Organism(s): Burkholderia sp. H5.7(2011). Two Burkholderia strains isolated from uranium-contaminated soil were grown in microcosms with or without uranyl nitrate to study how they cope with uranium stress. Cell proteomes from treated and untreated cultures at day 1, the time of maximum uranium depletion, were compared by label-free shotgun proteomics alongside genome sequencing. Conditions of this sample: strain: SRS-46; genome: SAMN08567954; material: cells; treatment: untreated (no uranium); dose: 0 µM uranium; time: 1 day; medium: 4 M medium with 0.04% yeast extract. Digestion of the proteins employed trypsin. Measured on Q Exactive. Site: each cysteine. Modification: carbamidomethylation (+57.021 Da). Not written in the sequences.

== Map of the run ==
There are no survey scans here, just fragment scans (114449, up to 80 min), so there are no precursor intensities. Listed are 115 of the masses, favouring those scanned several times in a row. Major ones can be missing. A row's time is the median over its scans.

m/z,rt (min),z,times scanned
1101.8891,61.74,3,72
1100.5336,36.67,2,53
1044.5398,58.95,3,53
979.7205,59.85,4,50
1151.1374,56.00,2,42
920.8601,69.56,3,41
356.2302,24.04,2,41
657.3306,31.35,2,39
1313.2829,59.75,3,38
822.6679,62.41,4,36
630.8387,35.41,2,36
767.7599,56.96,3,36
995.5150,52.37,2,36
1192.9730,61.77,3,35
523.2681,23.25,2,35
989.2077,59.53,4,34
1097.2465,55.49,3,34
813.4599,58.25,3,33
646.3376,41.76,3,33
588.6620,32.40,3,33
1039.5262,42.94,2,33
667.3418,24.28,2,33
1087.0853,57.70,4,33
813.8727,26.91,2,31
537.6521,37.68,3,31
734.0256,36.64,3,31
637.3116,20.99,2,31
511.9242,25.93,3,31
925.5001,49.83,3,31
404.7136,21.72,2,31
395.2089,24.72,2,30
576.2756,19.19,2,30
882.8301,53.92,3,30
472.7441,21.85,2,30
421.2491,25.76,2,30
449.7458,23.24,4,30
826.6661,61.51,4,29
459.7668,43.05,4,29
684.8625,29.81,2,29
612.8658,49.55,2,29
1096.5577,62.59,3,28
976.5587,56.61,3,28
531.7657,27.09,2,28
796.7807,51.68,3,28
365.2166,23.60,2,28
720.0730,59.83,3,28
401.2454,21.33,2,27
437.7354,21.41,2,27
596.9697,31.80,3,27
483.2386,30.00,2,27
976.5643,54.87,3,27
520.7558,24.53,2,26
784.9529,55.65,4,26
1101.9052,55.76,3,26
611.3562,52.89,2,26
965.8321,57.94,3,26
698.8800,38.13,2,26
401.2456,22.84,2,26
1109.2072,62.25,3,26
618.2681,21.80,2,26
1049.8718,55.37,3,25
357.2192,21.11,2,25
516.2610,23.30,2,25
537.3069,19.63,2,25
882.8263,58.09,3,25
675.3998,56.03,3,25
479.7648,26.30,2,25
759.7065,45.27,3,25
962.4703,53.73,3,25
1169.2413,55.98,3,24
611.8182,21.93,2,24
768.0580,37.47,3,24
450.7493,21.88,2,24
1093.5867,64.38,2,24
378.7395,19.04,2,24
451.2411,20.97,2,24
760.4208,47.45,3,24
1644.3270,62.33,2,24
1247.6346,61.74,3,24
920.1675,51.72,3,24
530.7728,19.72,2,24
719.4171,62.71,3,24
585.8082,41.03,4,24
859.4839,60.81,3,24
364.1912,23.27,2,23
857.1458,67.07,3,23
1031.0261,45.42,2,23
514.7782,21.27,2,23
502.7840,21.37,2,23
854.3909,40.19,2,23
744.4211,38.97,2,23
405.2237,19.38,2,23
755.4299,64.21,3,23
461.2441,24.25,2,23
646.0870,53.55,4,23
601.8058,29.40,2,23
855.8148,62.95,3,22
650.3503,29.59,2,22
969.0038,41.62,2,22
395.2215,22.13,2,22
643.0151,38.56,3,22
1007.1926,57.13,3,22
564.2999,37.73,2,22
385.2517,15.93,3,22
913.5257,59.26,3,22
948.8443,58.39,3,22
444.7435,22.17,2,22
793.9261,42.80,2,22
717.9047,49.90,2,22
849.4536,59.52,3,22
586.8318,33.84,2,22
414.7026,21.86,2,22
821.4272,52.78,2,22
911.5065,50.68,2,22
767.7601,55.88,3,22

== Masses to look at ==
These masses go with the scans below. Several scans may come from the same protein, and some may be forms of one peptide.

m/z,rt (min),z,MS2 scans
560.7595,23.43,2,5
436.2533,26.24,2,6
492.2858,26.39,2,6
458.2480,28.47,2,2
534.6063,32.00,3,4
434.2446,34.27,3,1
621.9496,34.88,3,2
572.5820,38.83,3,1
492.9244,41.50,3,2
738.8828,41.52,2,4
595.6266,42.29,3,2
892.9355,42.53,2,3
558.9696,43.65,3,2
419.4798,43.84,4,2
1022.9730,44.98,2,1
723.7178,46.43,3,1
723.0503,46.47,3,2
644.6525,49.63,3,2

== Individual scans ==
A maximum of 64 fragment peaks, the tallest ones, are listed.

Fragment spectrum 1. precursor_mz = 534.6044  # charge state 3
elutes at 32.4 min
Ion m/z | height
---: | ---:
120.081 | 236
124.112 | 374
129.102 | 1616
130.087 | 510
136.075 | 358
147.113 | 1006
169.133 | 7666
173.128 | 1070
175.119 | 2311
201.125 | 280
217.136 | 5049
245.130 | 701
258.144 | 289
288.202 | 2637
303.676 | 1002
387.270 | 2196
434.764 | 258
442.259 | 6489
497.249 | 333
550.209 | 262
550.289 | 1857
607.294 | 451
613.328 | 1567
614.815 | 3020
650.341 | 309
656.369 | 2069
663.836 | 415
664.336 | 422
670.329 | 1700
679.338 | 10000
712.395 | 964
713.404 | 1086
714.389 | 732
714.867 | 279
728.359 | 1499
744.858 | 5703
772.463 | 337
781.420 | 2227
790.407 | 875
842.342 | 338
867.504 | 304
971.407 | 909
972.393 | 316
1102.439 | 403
Peak identities:
- 175.119: y1 +R
- 387.270: y3 +IV
- 656.369: y6 +PGD
- 550.289: y10^2+
- 614.815: y11^2+ +E
- 679.338: y12^2+ +E
- 744.858: y13^2+ +M
- 245.130: b2 +LM
- 670.329: y12-H2O^2+
- 217.136: a2
What it could be:
1. LMEET(+27.99)DAKPGDIVR | 85%

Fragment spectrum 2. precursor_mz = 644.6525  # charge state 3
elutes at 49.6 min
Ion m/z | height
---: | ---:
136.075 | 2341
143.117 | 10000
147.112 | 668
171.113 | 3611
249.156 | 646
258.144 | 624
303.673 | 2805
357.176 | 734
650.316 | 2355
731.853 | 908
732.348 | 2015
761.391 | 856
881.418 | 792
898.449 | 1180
Peak identities:
- 147.112: y1 +K
- 898.449: y7
- 650.316: y12^2+
- 731.853: y13^2+ +Y
- 881.418: y16^2+ +ADL
- 171.113: b2 +GI
- 357.176: b4 +AD
- 761.391: b8
- 258.144: y2-NH3
- 143.117: a2
- 136.075: Y immonium
What it could be:
1. GIADLYGAAMAHWQTAQK | 90%

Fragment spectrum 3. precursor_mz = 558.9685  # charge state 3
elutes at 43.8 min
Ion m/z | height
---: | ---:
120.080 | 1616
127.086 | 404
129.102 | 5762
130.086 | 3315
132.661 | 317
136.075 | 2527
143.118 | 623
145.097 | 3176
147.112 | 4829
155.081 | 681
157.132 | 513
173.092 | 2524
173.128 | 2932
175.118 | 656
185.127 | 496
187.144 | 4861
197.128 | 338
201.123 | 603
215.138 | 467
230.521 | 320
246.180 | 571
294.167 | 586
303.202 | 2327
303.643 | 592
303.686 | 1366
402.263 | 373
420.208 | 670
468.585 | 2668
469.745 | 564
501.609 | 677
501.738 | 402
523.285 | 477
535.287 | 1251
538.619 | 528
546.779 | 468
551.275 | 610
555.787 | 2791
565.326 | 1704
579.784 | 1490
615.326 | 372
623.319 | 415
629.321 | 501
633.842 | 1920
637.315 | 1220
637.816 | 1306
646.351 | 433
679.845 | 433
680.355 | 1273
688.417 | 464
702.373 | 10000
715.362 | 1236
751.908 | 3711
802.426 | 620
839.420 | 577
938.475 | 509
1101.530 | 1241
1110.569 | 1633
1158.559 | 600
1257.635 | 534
Peak identities:
- 147.112: y1 +K
- 246.180: y2 +V
- 303.202: y3 +G
- 680.355: y6 +DYV
- 633.842: y11^2+
- 702.373: y12^2+ +H
- 468.585: y12^3+
- 751.908: y13^2+ +V
- 501.609: y13^3+
- 802.426: y14^2+ +T
- 535.287: y14^3+
- 173.092: b2 +AT
- 1110.569: b10
- 555.787: b10^2+
- 637.315: b11^2+ +Y
- 715.362: b13^2+ +VG
- 129.102: y1-H2O
- 130.086: y1-NH3
- 155.081: b2-H2O
- 546.779: b10-H2O^2+
- 145.097: a2
- 173.128: int TV-CO
- 201.123: int TV
- 294.167: int HR
- 136.075: Y immonium
- 637.816: b11^2+ isotope
What it could be:
1. ATVHRPGYLDYVGVK | 95%

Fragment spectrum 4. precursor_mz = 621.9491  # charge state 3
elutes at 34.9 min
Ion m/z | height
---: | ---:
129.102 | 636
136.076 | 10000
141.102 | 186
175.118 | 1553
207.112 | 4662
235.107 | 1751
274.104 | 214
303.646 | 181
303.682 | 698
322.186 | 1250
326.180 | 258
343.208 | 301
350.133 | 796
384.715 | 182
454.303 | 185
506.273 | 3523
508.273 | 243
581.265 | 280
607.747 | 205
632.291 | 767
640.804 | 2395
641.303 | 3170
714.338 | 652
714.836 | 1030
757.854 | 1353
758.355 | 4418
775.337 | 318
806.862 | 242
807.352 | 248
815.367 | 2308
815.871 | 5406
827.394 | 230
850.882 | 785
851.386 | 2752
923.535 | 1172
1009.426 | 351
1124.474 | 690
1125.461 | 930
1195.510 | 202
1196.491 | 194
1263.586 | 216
Peak identities:
- 175.118: y1 +R
- 343.208: y3 +PA
- 506.273: y4 +Y
- 640.804: y11^2+
- 714.338: y12^2+ +F
- 757.854: y13^2+ +S
- 815.367: y14^2+ +D
- 850.882: y15^2+ +A
- 235.107: b2 +YA
- 350.133: b3 +D
- 326.180: y3-NH3
- 632.291: y11-NH3^2+
- 806.862: y14-NH3^2+
- 207.112: a2
- 274.104: int ADS
- 136.076: Y immonium
- 641.303: y11^2+ isotope
- 714.836: y12^2+ isotope
What it could be:
1. YADSFPAGYRDDYPAR | 99%

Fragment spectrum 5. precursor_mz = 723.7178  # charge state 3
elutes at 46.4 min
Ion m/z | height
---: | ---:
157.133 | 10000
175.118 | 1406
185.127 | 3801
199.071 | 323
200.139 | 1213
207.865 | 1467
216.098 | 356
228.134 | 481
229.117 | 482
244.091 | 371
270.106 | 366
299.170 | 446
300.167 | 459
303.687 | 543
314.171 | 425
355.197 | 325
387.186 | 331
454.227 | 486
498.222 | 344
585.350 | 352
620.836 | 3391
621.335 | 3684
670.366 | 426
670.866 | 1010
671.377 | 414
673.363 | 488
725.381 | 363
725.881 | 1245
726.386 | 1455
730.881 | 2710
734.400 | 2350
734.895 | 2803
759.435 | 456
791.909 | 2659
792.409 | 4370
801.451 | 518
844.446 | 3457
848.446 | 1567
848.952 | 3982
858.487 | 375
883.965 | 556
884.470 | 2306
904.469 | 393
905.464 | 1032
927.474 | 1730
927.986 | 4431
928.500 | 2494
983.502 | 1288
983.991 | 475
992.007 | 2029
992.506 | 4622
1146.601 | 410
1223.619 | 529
Peak identities:
- 175.118: y1 +R
- 621.335: y10^2+
- 670.866: y11^2+ +V
- 734.895: y12^2+ +Q
- 792.409: y13^2+ +D
- 848.952: y14^2+ +L
- 884.470: y15^2+ +A
- 927.986: y16^2+ +S
- 992.506: y17^2+ +E
- 185.127: b2 +AI
- 314.171: b3 +E
- 927.474: b9
- 725.881: y12-H2O^2+
- 726.386: y12-NH3^2+
- 983.502: y17-H2O^2+
- 983.991: y17-NH3^2+
- 454.227: b5-H2O
- 157.133: a2
- 200.139: int QV-CO
- 228.134: int QV
- 229.117: int LD
- 387.186: int SALD
What it could be:
1. AIESALDQVPN(+0.98)LDEDRILR with an M+1 precursor | 35%
2. AIESALDQ(+0.98)VPNLDEDRILR with an M+1 precursor | 30%
3. AIESALDQVPNLDEDRILR with an M+2 precursor | 20%

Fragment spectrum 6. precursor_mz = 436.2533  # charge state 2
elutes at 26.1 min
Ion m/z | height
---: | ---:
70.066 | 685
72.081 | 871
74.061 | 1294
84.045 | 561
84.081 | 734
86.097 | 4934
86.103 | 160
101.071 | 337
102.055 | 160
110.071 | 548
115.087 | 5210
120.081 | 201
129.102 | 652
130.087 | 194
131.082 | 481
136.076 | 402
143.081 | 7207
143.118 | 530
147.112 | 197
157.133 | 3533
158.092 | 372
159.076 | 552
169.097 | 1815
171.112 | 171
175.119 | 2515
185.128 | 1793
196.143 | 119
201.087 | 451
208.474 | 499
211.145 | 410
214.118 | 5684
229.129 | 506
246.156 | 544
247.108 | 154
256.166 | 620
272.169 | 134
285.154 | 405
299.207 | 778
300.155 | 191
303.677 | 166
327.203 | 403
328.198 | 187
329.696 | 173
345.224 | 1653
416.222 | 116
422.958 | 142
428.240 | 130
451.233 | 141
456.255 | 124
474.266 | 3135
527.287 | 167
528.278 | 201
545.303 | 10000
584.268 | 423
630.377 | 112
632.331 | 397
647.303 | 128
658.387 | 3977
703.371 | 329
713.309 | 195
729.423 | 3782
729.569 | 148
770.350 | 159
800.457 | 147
Peak identities:
- 175.119: y1 +R
- 246.156: y2 +A
- 345.224: y3 +V
- 474.266: y4 +E
- 545.303: y5 +A
- 658.387: y6 +L
- 329.696: y6^2+
- 729.423: y7 +A
- 800.457: y8 +A
- 143.081: b2 +AA
- 214.118: b3 +A
- 327.203: b4 +L
- 527.287: b6 +AE
- 158.092: y1-NH3
- 229.129: y2-NH3
- 328.198: y3-NH3
- 456.255: y4-H2O
- 528.278: y5-NH3
- 115.087: a2
- 299.207: a4
- 143.118: int VA-CO
- 157.133: int AL-CO
- 171.112: int VA
- 185.128: int AL
- 201.087: int AE
- 256.166: int AAL
- 300.155: int AEV
- 72.081: V immonium
- 84.045: E-H2O immonium
- 86.097: L/I immonium
- 102.055: E immonium
What it could be:
1. AAALAEVAR | 99%

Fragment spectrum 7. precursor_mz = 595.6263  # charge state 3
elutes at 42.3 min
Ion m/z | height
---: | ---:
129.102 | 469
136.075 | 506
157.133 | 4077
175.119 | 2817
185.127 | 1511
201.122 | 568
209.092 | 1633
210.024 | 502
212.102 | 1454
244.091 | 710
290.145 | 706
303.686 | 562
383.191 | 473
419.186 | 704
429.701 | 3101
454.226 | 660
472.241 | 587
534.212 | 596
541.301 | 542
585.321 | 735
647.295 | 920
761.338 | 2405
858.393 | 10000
Peak identities:
- 175.119: y1 +R
- 290.145: y2 +D
- 419.186: y3 +E
- 534.212: y4 +D
- 647.295: y5 +L
- 761.338: y6 +N
- 858.393: y7 +P
- 429.701: y7^2+
- 185.127: b2 +AI
- 472.241: b5 +ESA
- 585.321: b6 +L
- 383.191: b4-H2O
- 454.226: b5-H2O
- 157.133: a2
- 212.102: int PN
- 244.091: int DQ
What it could be:
1. AIESALDQVPNLDEDR | 99%

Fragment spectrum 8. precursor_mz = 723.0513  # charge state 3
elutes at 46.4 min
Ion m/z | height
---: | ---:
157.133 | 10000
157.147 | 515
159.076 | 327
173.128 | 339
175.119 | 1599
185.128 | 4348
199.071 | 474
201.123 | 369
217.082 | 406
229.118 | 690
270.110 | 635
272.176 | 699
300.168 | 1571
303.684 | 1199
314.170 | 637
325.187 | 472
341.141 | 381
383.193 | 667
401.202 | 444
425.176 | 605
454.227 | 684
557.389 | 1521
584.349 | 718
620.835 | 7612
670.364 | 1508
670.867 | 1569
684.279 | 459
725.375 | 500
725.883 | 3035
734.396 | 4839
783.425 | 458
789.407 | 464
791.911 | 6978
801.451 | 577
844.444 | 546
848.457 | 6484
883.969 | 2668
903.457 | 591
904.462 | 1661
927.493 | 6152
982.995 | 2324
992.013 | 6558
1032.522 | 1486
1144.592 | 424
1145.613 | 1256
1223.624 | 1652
Relative to scan 7, this peptide measures about 382.28 Da heavier. Shared peaks include scan 7's b2 and y1. Moved by the same mass, divided by the ion's charge: that scan's y3 to 801.451 (y6 here), y7^2+ to 620.835 (y10^2+ here).
Peak identities:
- 175.119: y1 +R
- 557.389: y4 +RIL
- 801.451: y6 +ED
- 620.835: y10^2+
- 670.364: y11^2+ +V
- 734.396: y12^2+ +Q
- 791.911: y13^2+ +D
- 848.457: y14^2+ +L
- 883.969: y15^2+ +A
- 992.013: y17^2+ +ES
- 185.128: b2 +AI
- 314.170: b3 +E
- 401.202: b4 +S
- 927.493: b9
- 1223.624: y10-NH3
- 725.883: y12-NH3^2+
- 982.995: y17-H2O^2+
- 383.193: b4-H2O
- 454.227: b5-H2O
- 157.133: a2
- 159.076: int SA
- 199.071: int ES-H2O
- 201.123: int LD-CO
- 217.082: int ES
- 229.118: int LD
- 325.187: int QVP
- 684.279: int PNLDED
- 670.867: y11^2+ isotope
What it could be:
1. AIESALDQVPNLDEDRILR | 99%

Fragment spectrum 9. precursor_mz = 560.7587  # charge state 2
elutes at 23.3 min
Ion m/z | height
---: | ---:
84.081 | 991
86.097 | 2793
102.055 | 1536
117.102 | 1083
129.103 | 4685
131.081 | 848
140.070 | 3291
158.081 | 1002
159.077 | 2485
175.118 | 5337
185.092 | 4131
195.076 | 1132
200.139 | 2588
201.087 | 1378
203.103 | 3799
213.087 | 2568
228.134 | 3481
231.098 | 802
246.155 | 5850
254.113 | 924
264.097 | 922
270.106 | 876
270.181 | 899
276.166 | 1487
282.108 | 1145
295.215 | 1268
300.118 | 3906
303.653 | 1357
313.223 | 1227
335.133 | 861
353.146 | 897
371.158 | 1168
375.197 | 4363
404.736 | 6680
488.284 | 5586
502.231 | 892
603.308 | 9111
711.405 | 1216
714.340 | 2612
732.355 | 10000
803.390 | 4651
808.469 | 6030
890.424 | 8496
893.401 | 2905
Peak identities:
- 175.118: y1 +R
- 246.155: y2 +A
- 375.197: y3 +E
- 488.284: y4 +I
- 603.308: y5 +D
- 732.355: y6 +E
- 803.390: y7 +A
- 890.424: y8 +S
- 231.098: b2 +ET
- 714.340: y6-H2O
- 213.087: b2-H2O
- 300.118: b3-H2O
- 371.158: b4-H2O
- 102.055: a1
- 203.103: a2
- 131.081: int SA-CO
- 159.077: int SA
- 201.087: int AE
- 86.097: L/I immonium
What it could be:
1. ETSAEDIEAR | 99%

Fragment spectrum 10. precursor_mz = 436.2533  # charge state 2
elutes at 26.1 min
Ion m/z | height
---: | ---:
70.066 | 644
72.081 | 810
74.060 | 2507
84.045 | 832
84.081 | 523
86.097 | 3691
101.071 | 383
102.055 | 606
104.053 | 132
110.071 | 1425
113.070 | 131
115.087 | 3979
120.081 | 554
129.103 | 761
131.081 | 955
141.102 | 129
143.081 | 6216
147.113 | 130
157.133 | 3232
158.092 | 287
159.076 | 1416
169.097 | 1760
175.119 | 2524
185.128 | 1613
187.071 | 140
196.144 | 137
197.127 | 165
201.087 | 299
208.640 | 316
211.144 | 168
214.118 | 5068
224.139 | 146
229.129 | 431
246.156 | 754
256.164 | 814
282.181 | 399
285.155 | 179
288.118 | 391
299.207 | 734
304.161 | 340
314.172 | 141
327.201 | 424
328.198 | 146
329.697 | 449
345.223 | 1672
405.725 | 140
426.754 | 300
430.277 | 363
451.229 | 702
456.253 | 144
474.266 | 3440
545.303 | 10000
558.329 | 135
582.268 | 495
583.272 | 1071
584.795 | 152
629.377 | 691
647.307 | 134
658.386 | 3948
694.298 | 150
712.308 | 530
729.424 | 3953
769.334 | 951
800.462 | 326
Same precursor as scan 6 and at about the same time. Shared peaks include that scan's y2, y3, y4, y5, y6, y6^2+, y7 and y8.
Peak identities:
- 175.119: y1 +R
- 246.156: y2 +A
- 345.223: y3 +V
- 474.266: y4 +E
- 545.303: y5 +A
- 658.386: y6 +L
- 329.697: y6^2+
- 729.424: y7 +A
- 800.462: y8 +A
- 143.081: b2 +AA
- 214.118: b3 +A
- 327.201: b4 +L
- 158.092: y1-NH3
- 229.129: y2-NH3
- 328.198: y3-NH3
- 456.253: y4-H2O
- 115.087: a2
- 299.207: a4
- 157.133: int AL-CO
- 185.128: int AL
- 201.087: int AE
- 256.164: int AAL
- 314.172: int LAE
- 72.081: V immonium
- 84.045: E-H2O immonium
- 86.097: L/I immonium
- 102.055: E immonium
What it could be:
1. AAALAEVAR | 99%

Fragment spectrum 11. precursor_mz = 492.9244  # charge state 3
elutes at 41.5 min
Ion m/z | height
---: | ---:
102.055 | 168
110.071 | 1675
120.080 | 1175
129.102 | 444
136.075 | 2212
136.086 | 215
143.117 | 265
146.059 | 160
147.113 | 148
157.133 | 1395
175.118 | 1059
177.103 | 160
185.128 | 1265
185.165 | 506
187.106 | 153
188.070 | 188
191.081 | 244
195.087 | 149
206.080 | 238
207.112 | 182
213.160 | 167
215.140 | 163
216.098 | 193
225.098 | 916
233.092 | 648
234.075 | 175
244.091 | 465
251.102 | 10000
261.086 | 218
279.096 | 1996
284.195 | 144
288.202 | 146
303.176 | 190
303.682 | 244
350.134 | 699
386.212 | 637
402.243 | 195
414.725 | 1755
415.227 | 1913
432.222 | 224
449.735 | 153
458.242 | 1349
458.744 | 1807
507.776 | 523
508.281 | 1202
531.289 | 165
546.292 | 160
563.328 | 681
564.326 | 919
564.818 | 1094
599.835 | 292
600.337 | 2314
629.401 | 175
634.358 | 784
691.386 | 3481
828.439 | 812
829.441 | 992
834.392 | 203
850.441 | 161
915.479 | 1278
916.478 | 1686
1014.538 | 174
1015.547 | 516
Peak identities:
- 175.118: y1 +R
- 288.202: y2 +L
- 563.328: y5 +GFA
- 634.358: y6 +A
- 691.386: y7 +G
- 828.439: y8 +H
- 414.725: y8^2+
- 915.479: y9 +S
- 458.242: y9^2+
- 1014.538: y10 +V
- 507.776: y10^2+
- 599.835: y12^2+ +AL
- 279.096: b2 +DY
- 350.134: b3 +A
- 261.086: b2-H2O
- 251.102: a2
- 157.133: int AL-CO
- 185.128: int AL
- 185.165: int LV-CO
- 187.106: int VS
- 195.087: int HG
- 213.160: int LV
- 225.098: int SH
- 284.195: int ALV
- 110.071: H immonium
- 120.080: F immonium
- 136.075: Y immonium
What it could be:
1. DYALVSHGAGFALR | 99%

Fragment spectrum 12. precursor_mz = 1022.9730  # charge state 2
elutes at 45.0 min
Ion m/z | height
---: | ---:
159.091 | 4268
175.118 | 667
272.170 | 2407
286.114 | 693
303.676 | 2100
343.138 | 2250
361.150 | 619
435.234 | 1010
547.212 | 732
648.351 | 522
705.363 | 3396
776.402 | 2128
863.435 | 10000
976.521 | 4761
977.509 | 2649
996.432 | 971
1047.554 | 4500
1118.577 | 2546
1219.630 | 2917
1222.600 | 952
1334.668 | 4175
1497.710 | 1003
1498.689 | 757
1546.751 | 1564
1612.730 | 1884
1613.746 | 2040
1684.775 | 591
Peak identities:
- 175.118: y1 +R
- 272.170: y2 +P
- 435.234: y3 +Y
- 648.351: y6 +GGV
- 705.363: y7 +G
- 1219.630: y13
- 1334.668: y14 +D
- 1497.710: y15 +Y
- 1612.730: y16 +D
- 361.150: b3 +SSW
- 547.212: b5 +AD
- 343.138: b3-H2O
- 159.091: W immonium
- 1613.746: y16 isotope
What it could be:
1. SSWADYDAAAISTGGGVYPR with an M+1 precursor | 99%

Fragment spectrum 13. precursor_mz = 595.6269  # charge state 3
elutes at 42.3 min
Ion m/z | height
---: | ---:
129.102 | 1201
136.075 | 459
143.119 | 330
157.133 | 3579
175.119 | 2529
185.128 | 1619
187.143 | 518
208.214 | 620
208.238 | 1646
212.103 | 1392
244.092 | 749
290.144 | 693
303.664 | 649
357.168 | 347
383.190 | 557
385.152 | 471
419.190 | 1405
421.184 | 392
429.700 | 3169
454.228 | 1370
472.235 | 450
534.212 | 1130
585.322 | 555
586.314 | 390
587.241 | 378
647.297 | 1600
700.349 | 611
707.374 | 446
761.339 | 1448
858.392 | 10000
Same precursor as scan 7 and at about the same time. Shared peaks include scan 7's y1, y2, y3, y4, y5, y6, y7 and y7^2+.
Peak identities:
- 175.119: y1 +R
- 290.144: y2 +D
- 419.190: y3 +E
- 534.212: y4 +D
- 647.297: y5 +L
- 761.339: y6 +N
- 858.392: y7 +P
- 429.700: y7^2+
- 185.128: b2 +AI
- 472.235: b5 +ESA
- 585.322: b6 +L
- 700.349: b7 +D
- 421.184: y7-NH3^2+
- 383.190: b4-H2O
- 454.228: b5-H2O
- 157.133: a2
- 212.103: int PN
- 244.092: int DQ
What it could be:
1. AIESALDQVPNLDEDR | 99%

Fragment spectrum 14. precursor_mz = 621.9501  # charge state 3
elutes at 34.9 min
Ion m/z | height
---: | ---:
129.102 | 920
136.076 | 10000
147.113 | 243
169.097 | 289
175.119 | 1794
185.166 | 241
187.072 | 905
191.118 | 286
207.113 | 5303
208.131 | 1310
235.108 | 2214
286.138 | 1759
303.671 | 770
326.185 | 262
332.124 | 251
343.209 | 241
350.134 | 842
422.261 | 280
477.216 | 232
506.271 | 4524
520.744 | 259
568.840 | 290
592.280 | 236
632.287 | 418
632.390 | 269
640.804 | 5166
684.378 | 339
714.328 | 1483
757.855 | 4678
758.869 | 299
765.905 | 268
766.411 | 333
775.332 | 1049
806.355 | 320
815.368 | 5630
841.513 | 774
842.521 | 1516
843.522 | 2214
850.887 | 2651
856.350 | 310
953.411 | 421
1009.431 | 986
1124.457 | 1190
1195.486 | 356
The same precursor as scan 4 and at about the same time. Shared peaks include that scan's b3, y1, y3, y4, y11^2+, y13^2+, y14^2+ and y15^2+.
Peak identities:
- 175.119: y1 +R
- 343.209: y3 +PA
- 506.271: y4 +Y
- 592.280: y10^2+
- 640.804: y11^2+ +P
- 757.855: y13^2+ +SF
- 815.368: y14^2+ +D
- 850.887: y15^2+ +A
- 235.108: b2 +YA
- 350.134: b3 +D
- 326.185: y3-NH3
- 632.287: y11-NH3^2+
- 806.355: y14-H2O^2+
- 332.124: b3-H2O
- 207.113: a2
- 169.097: int PA
- 187.072: int AD
- 136.076: Y immonium
What it could be:
1. YADSFPAGYRDDYPAR | 99%

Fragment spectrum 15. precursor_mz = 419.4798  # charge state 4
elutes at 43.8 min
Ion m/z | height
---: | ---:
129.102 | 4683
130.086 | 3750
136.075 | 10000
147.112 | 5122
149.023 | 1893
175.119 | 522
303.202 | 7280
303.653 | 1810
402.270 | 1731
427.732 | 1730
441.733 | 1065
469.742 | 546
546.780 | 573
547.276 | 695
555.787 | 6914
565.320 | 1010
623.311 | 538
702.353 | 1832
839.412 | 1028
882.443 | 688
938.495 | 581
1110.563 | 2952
The same neutral mass as scan 3, at another charge and at about the same time. Recurring here: that scan's b10, b10^2+, y1 and y3.
Peak identities:
- 147.112: y1 +K
- 303.202: y3 +GV
- 402.270: y4 +V
- 565.320: b5
- 441.733: b8^2+ +PGY
- 1110.563: b10 +LD
- 555.787: b10^2+
- 129.102: y1-H2O
- 130.086: y1-NH3
- 938.495: y8-H2O
- 546.780: b10-H2O^2+
- 547.276: b10-NH3^2+
- 136.075: Y immonium
What it could be:
1. ATVHRPGYLDYVGVK | 90%

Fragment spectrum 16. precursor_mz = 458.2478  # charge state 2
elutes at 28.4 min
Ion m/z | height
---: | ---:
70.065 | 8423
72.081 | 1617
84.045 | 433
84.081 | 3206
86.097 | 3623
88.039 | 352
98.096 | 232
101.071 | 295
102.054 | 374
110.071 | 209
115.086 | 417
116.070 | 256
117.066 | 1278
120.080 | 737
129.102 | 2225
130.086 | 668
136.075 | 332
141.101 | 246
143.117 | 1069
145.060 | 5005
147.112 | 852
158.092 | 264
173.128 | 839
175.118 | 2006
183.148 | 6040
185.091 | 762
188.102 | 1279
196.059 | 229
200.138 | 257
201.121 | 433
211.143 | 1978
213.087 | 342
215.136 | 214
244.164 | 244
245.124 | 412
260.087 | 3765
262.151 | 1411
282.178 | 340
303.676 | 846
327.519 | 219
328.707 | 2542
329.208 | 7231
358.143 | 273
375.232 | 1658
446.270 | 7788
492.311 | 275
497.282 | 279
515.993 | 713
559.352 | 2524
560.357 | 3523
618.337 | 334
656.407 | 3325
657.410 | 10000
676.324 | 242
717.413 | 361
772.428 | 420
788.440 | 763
Peak identities:
- 175.118: y1 +R
- 262.151: y2 +S
- 375.232: y3 +L
- 446.270: y4 +A
- 559.352: y5 +I
- 656.407: y6 +P
- 328.707: y6^2+
- 145.060: b2 +SG
- 260.087: b3 +D
- 158.092: y1-NH3
- 245.124: y2-NH3
- 117.066: a2
- 173.128: int LS-CO
- 183.148: int PI-CO
- 185.091: int DP-CO
- 201.121: int LS
- 211.143: int PI
- 213.087: int DP
- 282.178: int PIA
- 70.065: P immonium
- 86.097: L/I immonium
- 88.039: D immonium
What it could be:
1. SGDPIALSR | 99%

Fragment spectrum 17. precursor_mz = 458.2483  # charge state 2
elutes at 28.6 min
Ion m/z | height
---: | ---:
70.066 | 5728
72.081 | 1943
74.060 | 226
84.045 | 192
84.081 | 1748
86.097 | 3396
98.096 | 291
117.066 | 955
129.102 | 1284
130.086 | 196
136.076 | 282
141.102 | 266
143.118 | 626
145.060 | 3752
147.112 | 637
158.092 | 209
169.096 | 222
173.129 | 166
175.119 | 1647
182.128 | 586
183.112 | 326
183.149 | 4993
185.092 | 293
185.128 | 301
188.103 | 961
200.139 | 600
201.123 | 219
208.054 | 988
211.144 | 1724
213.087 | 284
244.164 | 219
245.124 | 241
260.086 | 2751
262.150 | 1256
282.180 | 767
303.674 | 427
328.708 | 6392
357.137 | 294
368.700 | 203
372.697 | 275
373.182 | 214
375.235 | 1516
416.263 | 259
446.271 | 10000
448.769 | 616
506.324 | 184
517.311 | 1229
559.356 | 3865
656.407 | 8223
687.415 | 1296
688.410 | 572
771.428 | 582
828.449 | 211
Same precursor as scan 16 and at about the same time. Shared peaks include that scan's b3, y1, y2, y3, y4, y5, y6 and y6^2+.
Peak identities:
- 175.119: y1 +R
- 262.150: y2 +S
- 375.235: y3 +L
- 446.271: y4 +A
- 559.356: y5 +I
- 656.407: y6 +P
- 328.708: y6^2+
- 771.428: y7 +D
- 828.449: y8 +G
- 145.060: b2 +SG
- 260.086: b3 +D
- 357.137: b4 +P
- 158.092: y1-NH3
- 245.124: y2-NH3
- 117.066: a2
- 173.129: int LS-CO
- 183.112: int LS-H2O
- 183.149: int PI-CO
- 185.092: int DP-CO
- 185.128: int IA
- 201.123: int LS
- 211.144: int PI
- 213.087: int DP
- 282.180: int PIA
- 70.066: P immonium
- 86.097: L/I immonium
What it could be:
1. SGDPIALSR | 99%

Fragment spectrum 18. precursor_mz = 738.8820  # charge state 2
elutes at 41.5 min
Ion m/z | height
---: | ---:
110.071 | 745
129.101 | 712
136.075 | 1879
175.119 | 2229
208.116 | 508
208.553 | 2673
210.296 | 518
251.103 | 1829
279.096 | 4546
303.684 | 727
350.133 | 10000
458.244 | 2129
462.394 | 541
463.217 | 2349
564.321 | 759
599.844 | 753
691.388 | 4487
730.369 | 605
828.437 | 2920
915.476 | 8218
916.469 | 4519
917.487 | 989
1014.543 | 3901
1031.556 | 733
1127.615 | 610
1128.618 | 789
Same neutral mass as scan 11, in a different charge state and at about the same time. Recurring here: that scan's b3, y1, y7, y8, y9, y9^2+, y10 and y12^2+.
Peak identities:
- 175.119: y1 +R
- 691.388: y7
- 828.437: y8 +H
- 915.476: y9 +S
- 458.244: y9^2+
- 1014.543: y10 +V
- 1127.615: y11 +L
- 564.321: y11^2+
- 599.844: y12^2+ +A
- 279.096: b2 +DY
- 350.133: b3 +A
- 463.217: b4 +L
- 251.103: a2
- 730.369: precursor-NH3^2+
- 110.071: H immonium
- 136.075: Y immonium
- 1128.618: y11 isotope
What it could be:
1. DYALVSHGAGFALR | 99%

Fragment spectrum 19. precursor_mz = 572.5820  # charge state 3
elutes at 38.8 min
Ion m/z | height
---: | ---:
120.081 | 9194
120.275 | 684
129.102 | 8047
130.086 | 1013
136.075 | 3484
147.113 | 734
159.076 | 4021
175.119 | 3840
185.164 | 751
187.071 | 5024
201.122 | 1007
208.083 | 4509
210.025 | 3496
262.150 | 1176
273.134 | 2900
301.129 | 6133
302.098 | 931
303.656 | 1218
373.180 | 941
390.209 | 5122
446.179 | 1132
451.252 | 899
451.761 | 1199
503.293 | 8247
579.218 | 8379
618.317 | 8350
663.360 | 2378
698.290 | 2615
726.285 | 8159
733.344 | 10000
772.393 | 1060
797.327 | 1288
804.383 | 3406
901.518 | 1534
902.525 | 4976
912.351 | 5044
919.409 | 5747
Peak identities:
- 175.119: y1 +R
- 262.150: y2 +S
- 390.209: y3 +Q
- 503.293: y4 +L
- 618.317: y5 +D
- 733.344: y6 +D
- 804.383: y7 +A
- 919.409: y8 +D
- 301.129: b2 +HY
- 579.218: b4 +YD
- 726.285: b5 +F
- 797.327: b6 +A
- 912.351: b7 +D
- 373.180: y3-NH3
- 446.179: b3-H2O
- 273.134: a2
- 698.290: a5
- 159.076: int AD-CO
- 187.071: int AD
- 302.098: int DAD
- 120.081: F immonium
- 136.075: Y immonium
What it could be:
1. HYYDFADADDLQSR | 99%

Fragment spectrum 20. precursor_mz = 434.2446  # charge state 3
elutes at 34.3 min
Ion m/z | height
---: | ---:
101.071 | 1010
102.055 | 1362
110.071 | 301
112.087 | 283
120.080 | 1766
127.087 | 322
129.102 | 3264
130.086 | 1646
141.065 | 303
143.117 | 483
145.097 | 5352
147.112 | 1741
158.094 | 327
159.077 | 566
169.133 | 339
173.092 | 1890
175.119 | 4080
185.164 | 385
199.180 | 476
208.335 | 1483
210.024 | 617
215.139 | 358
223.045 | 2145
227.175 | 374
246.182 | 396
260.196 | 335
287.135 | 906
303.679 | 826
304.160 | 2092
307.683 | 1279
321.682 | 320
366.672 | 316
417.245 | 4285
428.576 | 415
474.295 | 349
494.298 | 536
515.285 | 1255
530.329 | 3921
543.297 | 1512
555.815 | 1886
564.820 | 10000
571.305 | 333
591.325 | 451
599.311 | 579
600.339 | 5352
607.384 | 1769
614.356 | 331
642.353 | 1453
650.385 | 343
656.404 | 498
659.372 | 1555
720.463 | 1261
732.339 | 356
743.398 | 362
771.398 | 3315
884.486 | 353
Peak identities:
- 175.119: y1 +R
- 304.160: y2 +E
- 417.245: y3 +I
- 530.329: y4 +L
- 659.372: y5 +E
- 515.285: y8^2+ +RDV
- 564.820: y9^2+ +V
- 600.339: y10^2+ +A
- 173.092: b2 +TA
- 642.353: b6
- 321.682: b6^2+
- 771.398: b7 +E
- 884.486: b8 +L
- 158.094: y1-NH3
- 287.135: y2-NH3
- 555.815: y9-H2O^2+
- 145.097: a2
- 743.398: a7
- 199.180: int LI-CO
- 227.175: int LI
- 102.055: E immonium
- 112.087: R-NH3 immonium
What it could be:
1. TAVRDVELIER | 99%

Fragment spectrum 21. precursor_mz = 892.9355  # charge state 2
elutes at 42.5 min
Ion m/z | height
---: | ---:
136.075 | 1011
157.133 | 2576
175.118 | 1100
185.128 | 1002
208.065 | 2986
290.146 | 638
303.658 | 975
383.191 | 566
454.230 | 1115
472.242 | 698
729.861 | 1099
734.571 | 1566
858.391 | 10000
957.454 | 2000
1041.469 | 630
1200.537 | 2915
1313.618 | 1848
The same neutral mass as scan 7, in a different charge state and at about the same time. Shared peaks include that scan's b2, b5, y1, y2 and y7.
Peak identities:
- 175.118: y1 +R
- 290.146: y2 +D
- 858.391: y7
- 957.454: y8 +V
- 1200.537: y10 +DQ
- 1313.618: y11 +L
- 185.128: b2 +AI
- 472.242: b5 +ESA
- 383.191: b4-H2O
- 454.230: b5-H2O
- 157.133: a2
What it could be:
1. AIESALDQVPNLDEDR | 90%

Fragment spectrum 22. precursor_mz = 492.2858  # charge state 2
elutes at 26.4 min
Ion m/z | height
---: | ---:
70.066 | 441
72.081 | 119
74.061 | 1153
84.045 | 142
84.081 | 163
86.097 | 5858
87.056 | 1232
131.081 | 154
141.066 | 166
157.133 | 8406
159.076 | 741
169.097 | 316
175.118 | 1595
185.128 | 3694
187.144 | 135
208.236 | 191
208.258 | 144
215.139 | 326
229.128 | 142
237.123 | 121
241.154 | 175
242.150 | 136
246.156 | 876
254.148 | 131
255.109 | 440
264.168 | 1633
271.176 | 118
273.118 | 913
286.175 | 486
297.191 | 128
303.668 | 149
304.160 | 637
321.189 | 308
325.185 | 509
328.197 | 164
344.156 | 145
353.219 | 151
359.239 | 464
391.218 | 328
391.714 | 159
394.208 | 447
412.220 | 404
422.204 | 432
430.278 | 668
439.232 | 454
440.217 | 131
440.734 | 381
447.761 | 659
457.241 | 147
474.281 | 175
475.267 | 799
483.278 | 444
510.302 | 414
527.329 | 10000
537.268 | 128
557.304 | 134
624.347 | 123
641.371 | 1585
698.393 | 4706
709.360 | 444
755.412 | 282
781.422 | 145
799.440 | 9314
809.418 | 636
Peak identities:
- 175.118: y1 +R
- 246.156: y2 +A
- 359.239: y3 +I
- 430.278: y4 +A
- 527.329: y5 +P
- 264.168: y5^2+
- 641.371: y6 +N
- 321.189: y6^2+
- 698.393: y7 +G
- 799.440: y8 +T
- 185.128: b2 +AL
- 286.175: b3 +T
- 457.241: b5 +GN
- 229.128: y2-NH3
- 510.302: y5-NH3
- 624.347: y6-NH3
- 391.218: y8-H2O^2+
- 391.714: y8-NH3^2+
- 447.761: y9-H2O^2+
- 325.185: b4-H2O
- 439.232: b5-H2O
- 440.217: b5-NH3
- 537.268: b6-NH3
- 157.133: a2
- 483.278: precursor-H2O^2+
- 131.081: int TG-CO
- 141.066: int TG-H2O
- 159.076: int TG
- 169.097: int PA
- 187.144: int LT-CO
- 215.139: int LT
- 255.109: int TGN-H2O
- 273.118: int TGN
- 353.219: int PAIA
- 70.066: P immonium
- 74.061: T immonium
- 86.097: L/I immonium
- 87.056: N immonium
What it could be:
1. ALTGNPAIAR | 99%

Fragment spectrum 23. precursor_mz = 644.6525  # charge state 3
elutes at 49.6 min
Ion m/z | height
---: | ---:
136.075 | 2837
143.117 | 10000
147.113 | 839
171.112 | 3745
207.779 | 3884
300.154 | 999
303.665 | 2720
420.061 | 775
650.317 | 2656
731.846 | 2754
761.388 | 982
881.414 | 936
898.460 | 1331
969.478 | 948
The same precursor as scan 2 and at about the same time. The peaks in common include that scan's b2, b8, y1, y7, y12^2+, y13^2+ and y16^2+.
Peak identities:
- 147.113: y1 +K
- 898.460: y7
- 969.478: y8 +A
- 650.317: y12^2+
- 731.846: y13^2+ +Y
- 881.414: y16^2+ +ADL
- 171.112: b2 +GI
- 761.388: b8
- 143.117: a2
- 300.154: int IAD
- 136.075: Y immonium
What it could be:
1. GIADLYGAAMAHWQTAQK | 90%

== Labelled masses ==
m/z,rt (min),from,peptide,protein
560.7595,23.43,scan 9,ETSAEDIEAR,NAD-glutamate dehydrogenase (A0A119HA46)
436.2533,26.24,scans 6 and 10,AAALAEVAR,a variant or close relative of NAD-glutamate dehydrogenase (A0A119HA46)
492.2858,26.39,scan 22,ALTGNPAIAR,NAD-glutamate dehydrogenase (A0A119HA46)
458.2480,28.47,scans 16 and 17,SGDPIALSR,NAD-glutamate dehydrogenase (A0A119HA46)
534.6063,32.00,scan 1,LMEET(+27.99)DAKPGDIVR,a variant or close relative of NAD-glutamate dehydrogenase (A0A119HA46)
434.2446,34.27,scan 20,TAVRDVELIER,a variant or close relative of NAD-glutamate dehydrogenase (A0A119HA46)
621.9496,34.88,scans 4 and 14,YADSFPAGYRDDYPAR,NAD-glutamate dehydrogenase (A0A119HA46)
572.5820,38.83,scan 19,HYYDFADADDLQSR,a variant or close relative of NAD-glutamate dehydrogenase (A0A119HA46)
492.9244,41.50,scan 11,DYALVSHGAGFALR,NAD-glutamate dehydrogenase (A0A119HA46)
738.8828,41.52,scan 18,DYALVSHGAGFALR,NAD-glutamate dehydrogenase (A0A119HA46)
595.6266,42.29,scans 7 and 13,AIESALDQVPNLDEDR,a variant or close relative of NAD-glutamate dehydrogenase (A0A119HA46)
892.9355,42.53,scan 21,AIESALDQVPNLDEDR,a variant or close relative of NAD-glutamate dehydrogenase (A0A119HA46)
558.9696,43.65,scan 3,ATVHRPGYLDYVGVK,NAD-glutamate dehydrogenase (A0A119HA46)
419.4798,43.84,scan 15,ATVHRPGYLDYVGVK,NAD-glutamate dehydrogenase (A0A119HA46)
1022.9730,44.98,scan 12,SSWADYDAAAISTGGGVYPR with an M+1 precursor,a variant or close relative of NAD-glutamate dehydrogenase (A0A119HA46)
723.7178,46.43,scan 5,AIESALDQVPN(+0.98)LDEDRILR with an M+1 precursor (uncertain),a variant or close relative of NAD-glutamate dehydrogenase (A0A119HA46)
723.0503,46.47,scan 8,AIESALDQVPNLDEDRILR,a variant or close relative of NAD-glutamate dehydrogenase (A0A119HA46)
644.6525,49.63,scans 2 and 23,GIADLYGAAMAHWQTAQK,NAD-glutamate dehydrogenase (A0A119HA46)

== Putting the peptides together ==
- Scans 1, 2, 3, 4, 5, 6, 7, 8, 9, 10, 11, 12, 13, 14, 15, 16, 17, 18, 19, 20, 21, 22 and 23: 14 peptides of NAD-glutamate dehydrogenase (WL29_36450, A0A119HA46, Burkholderia ubonensis) or of its close relatives.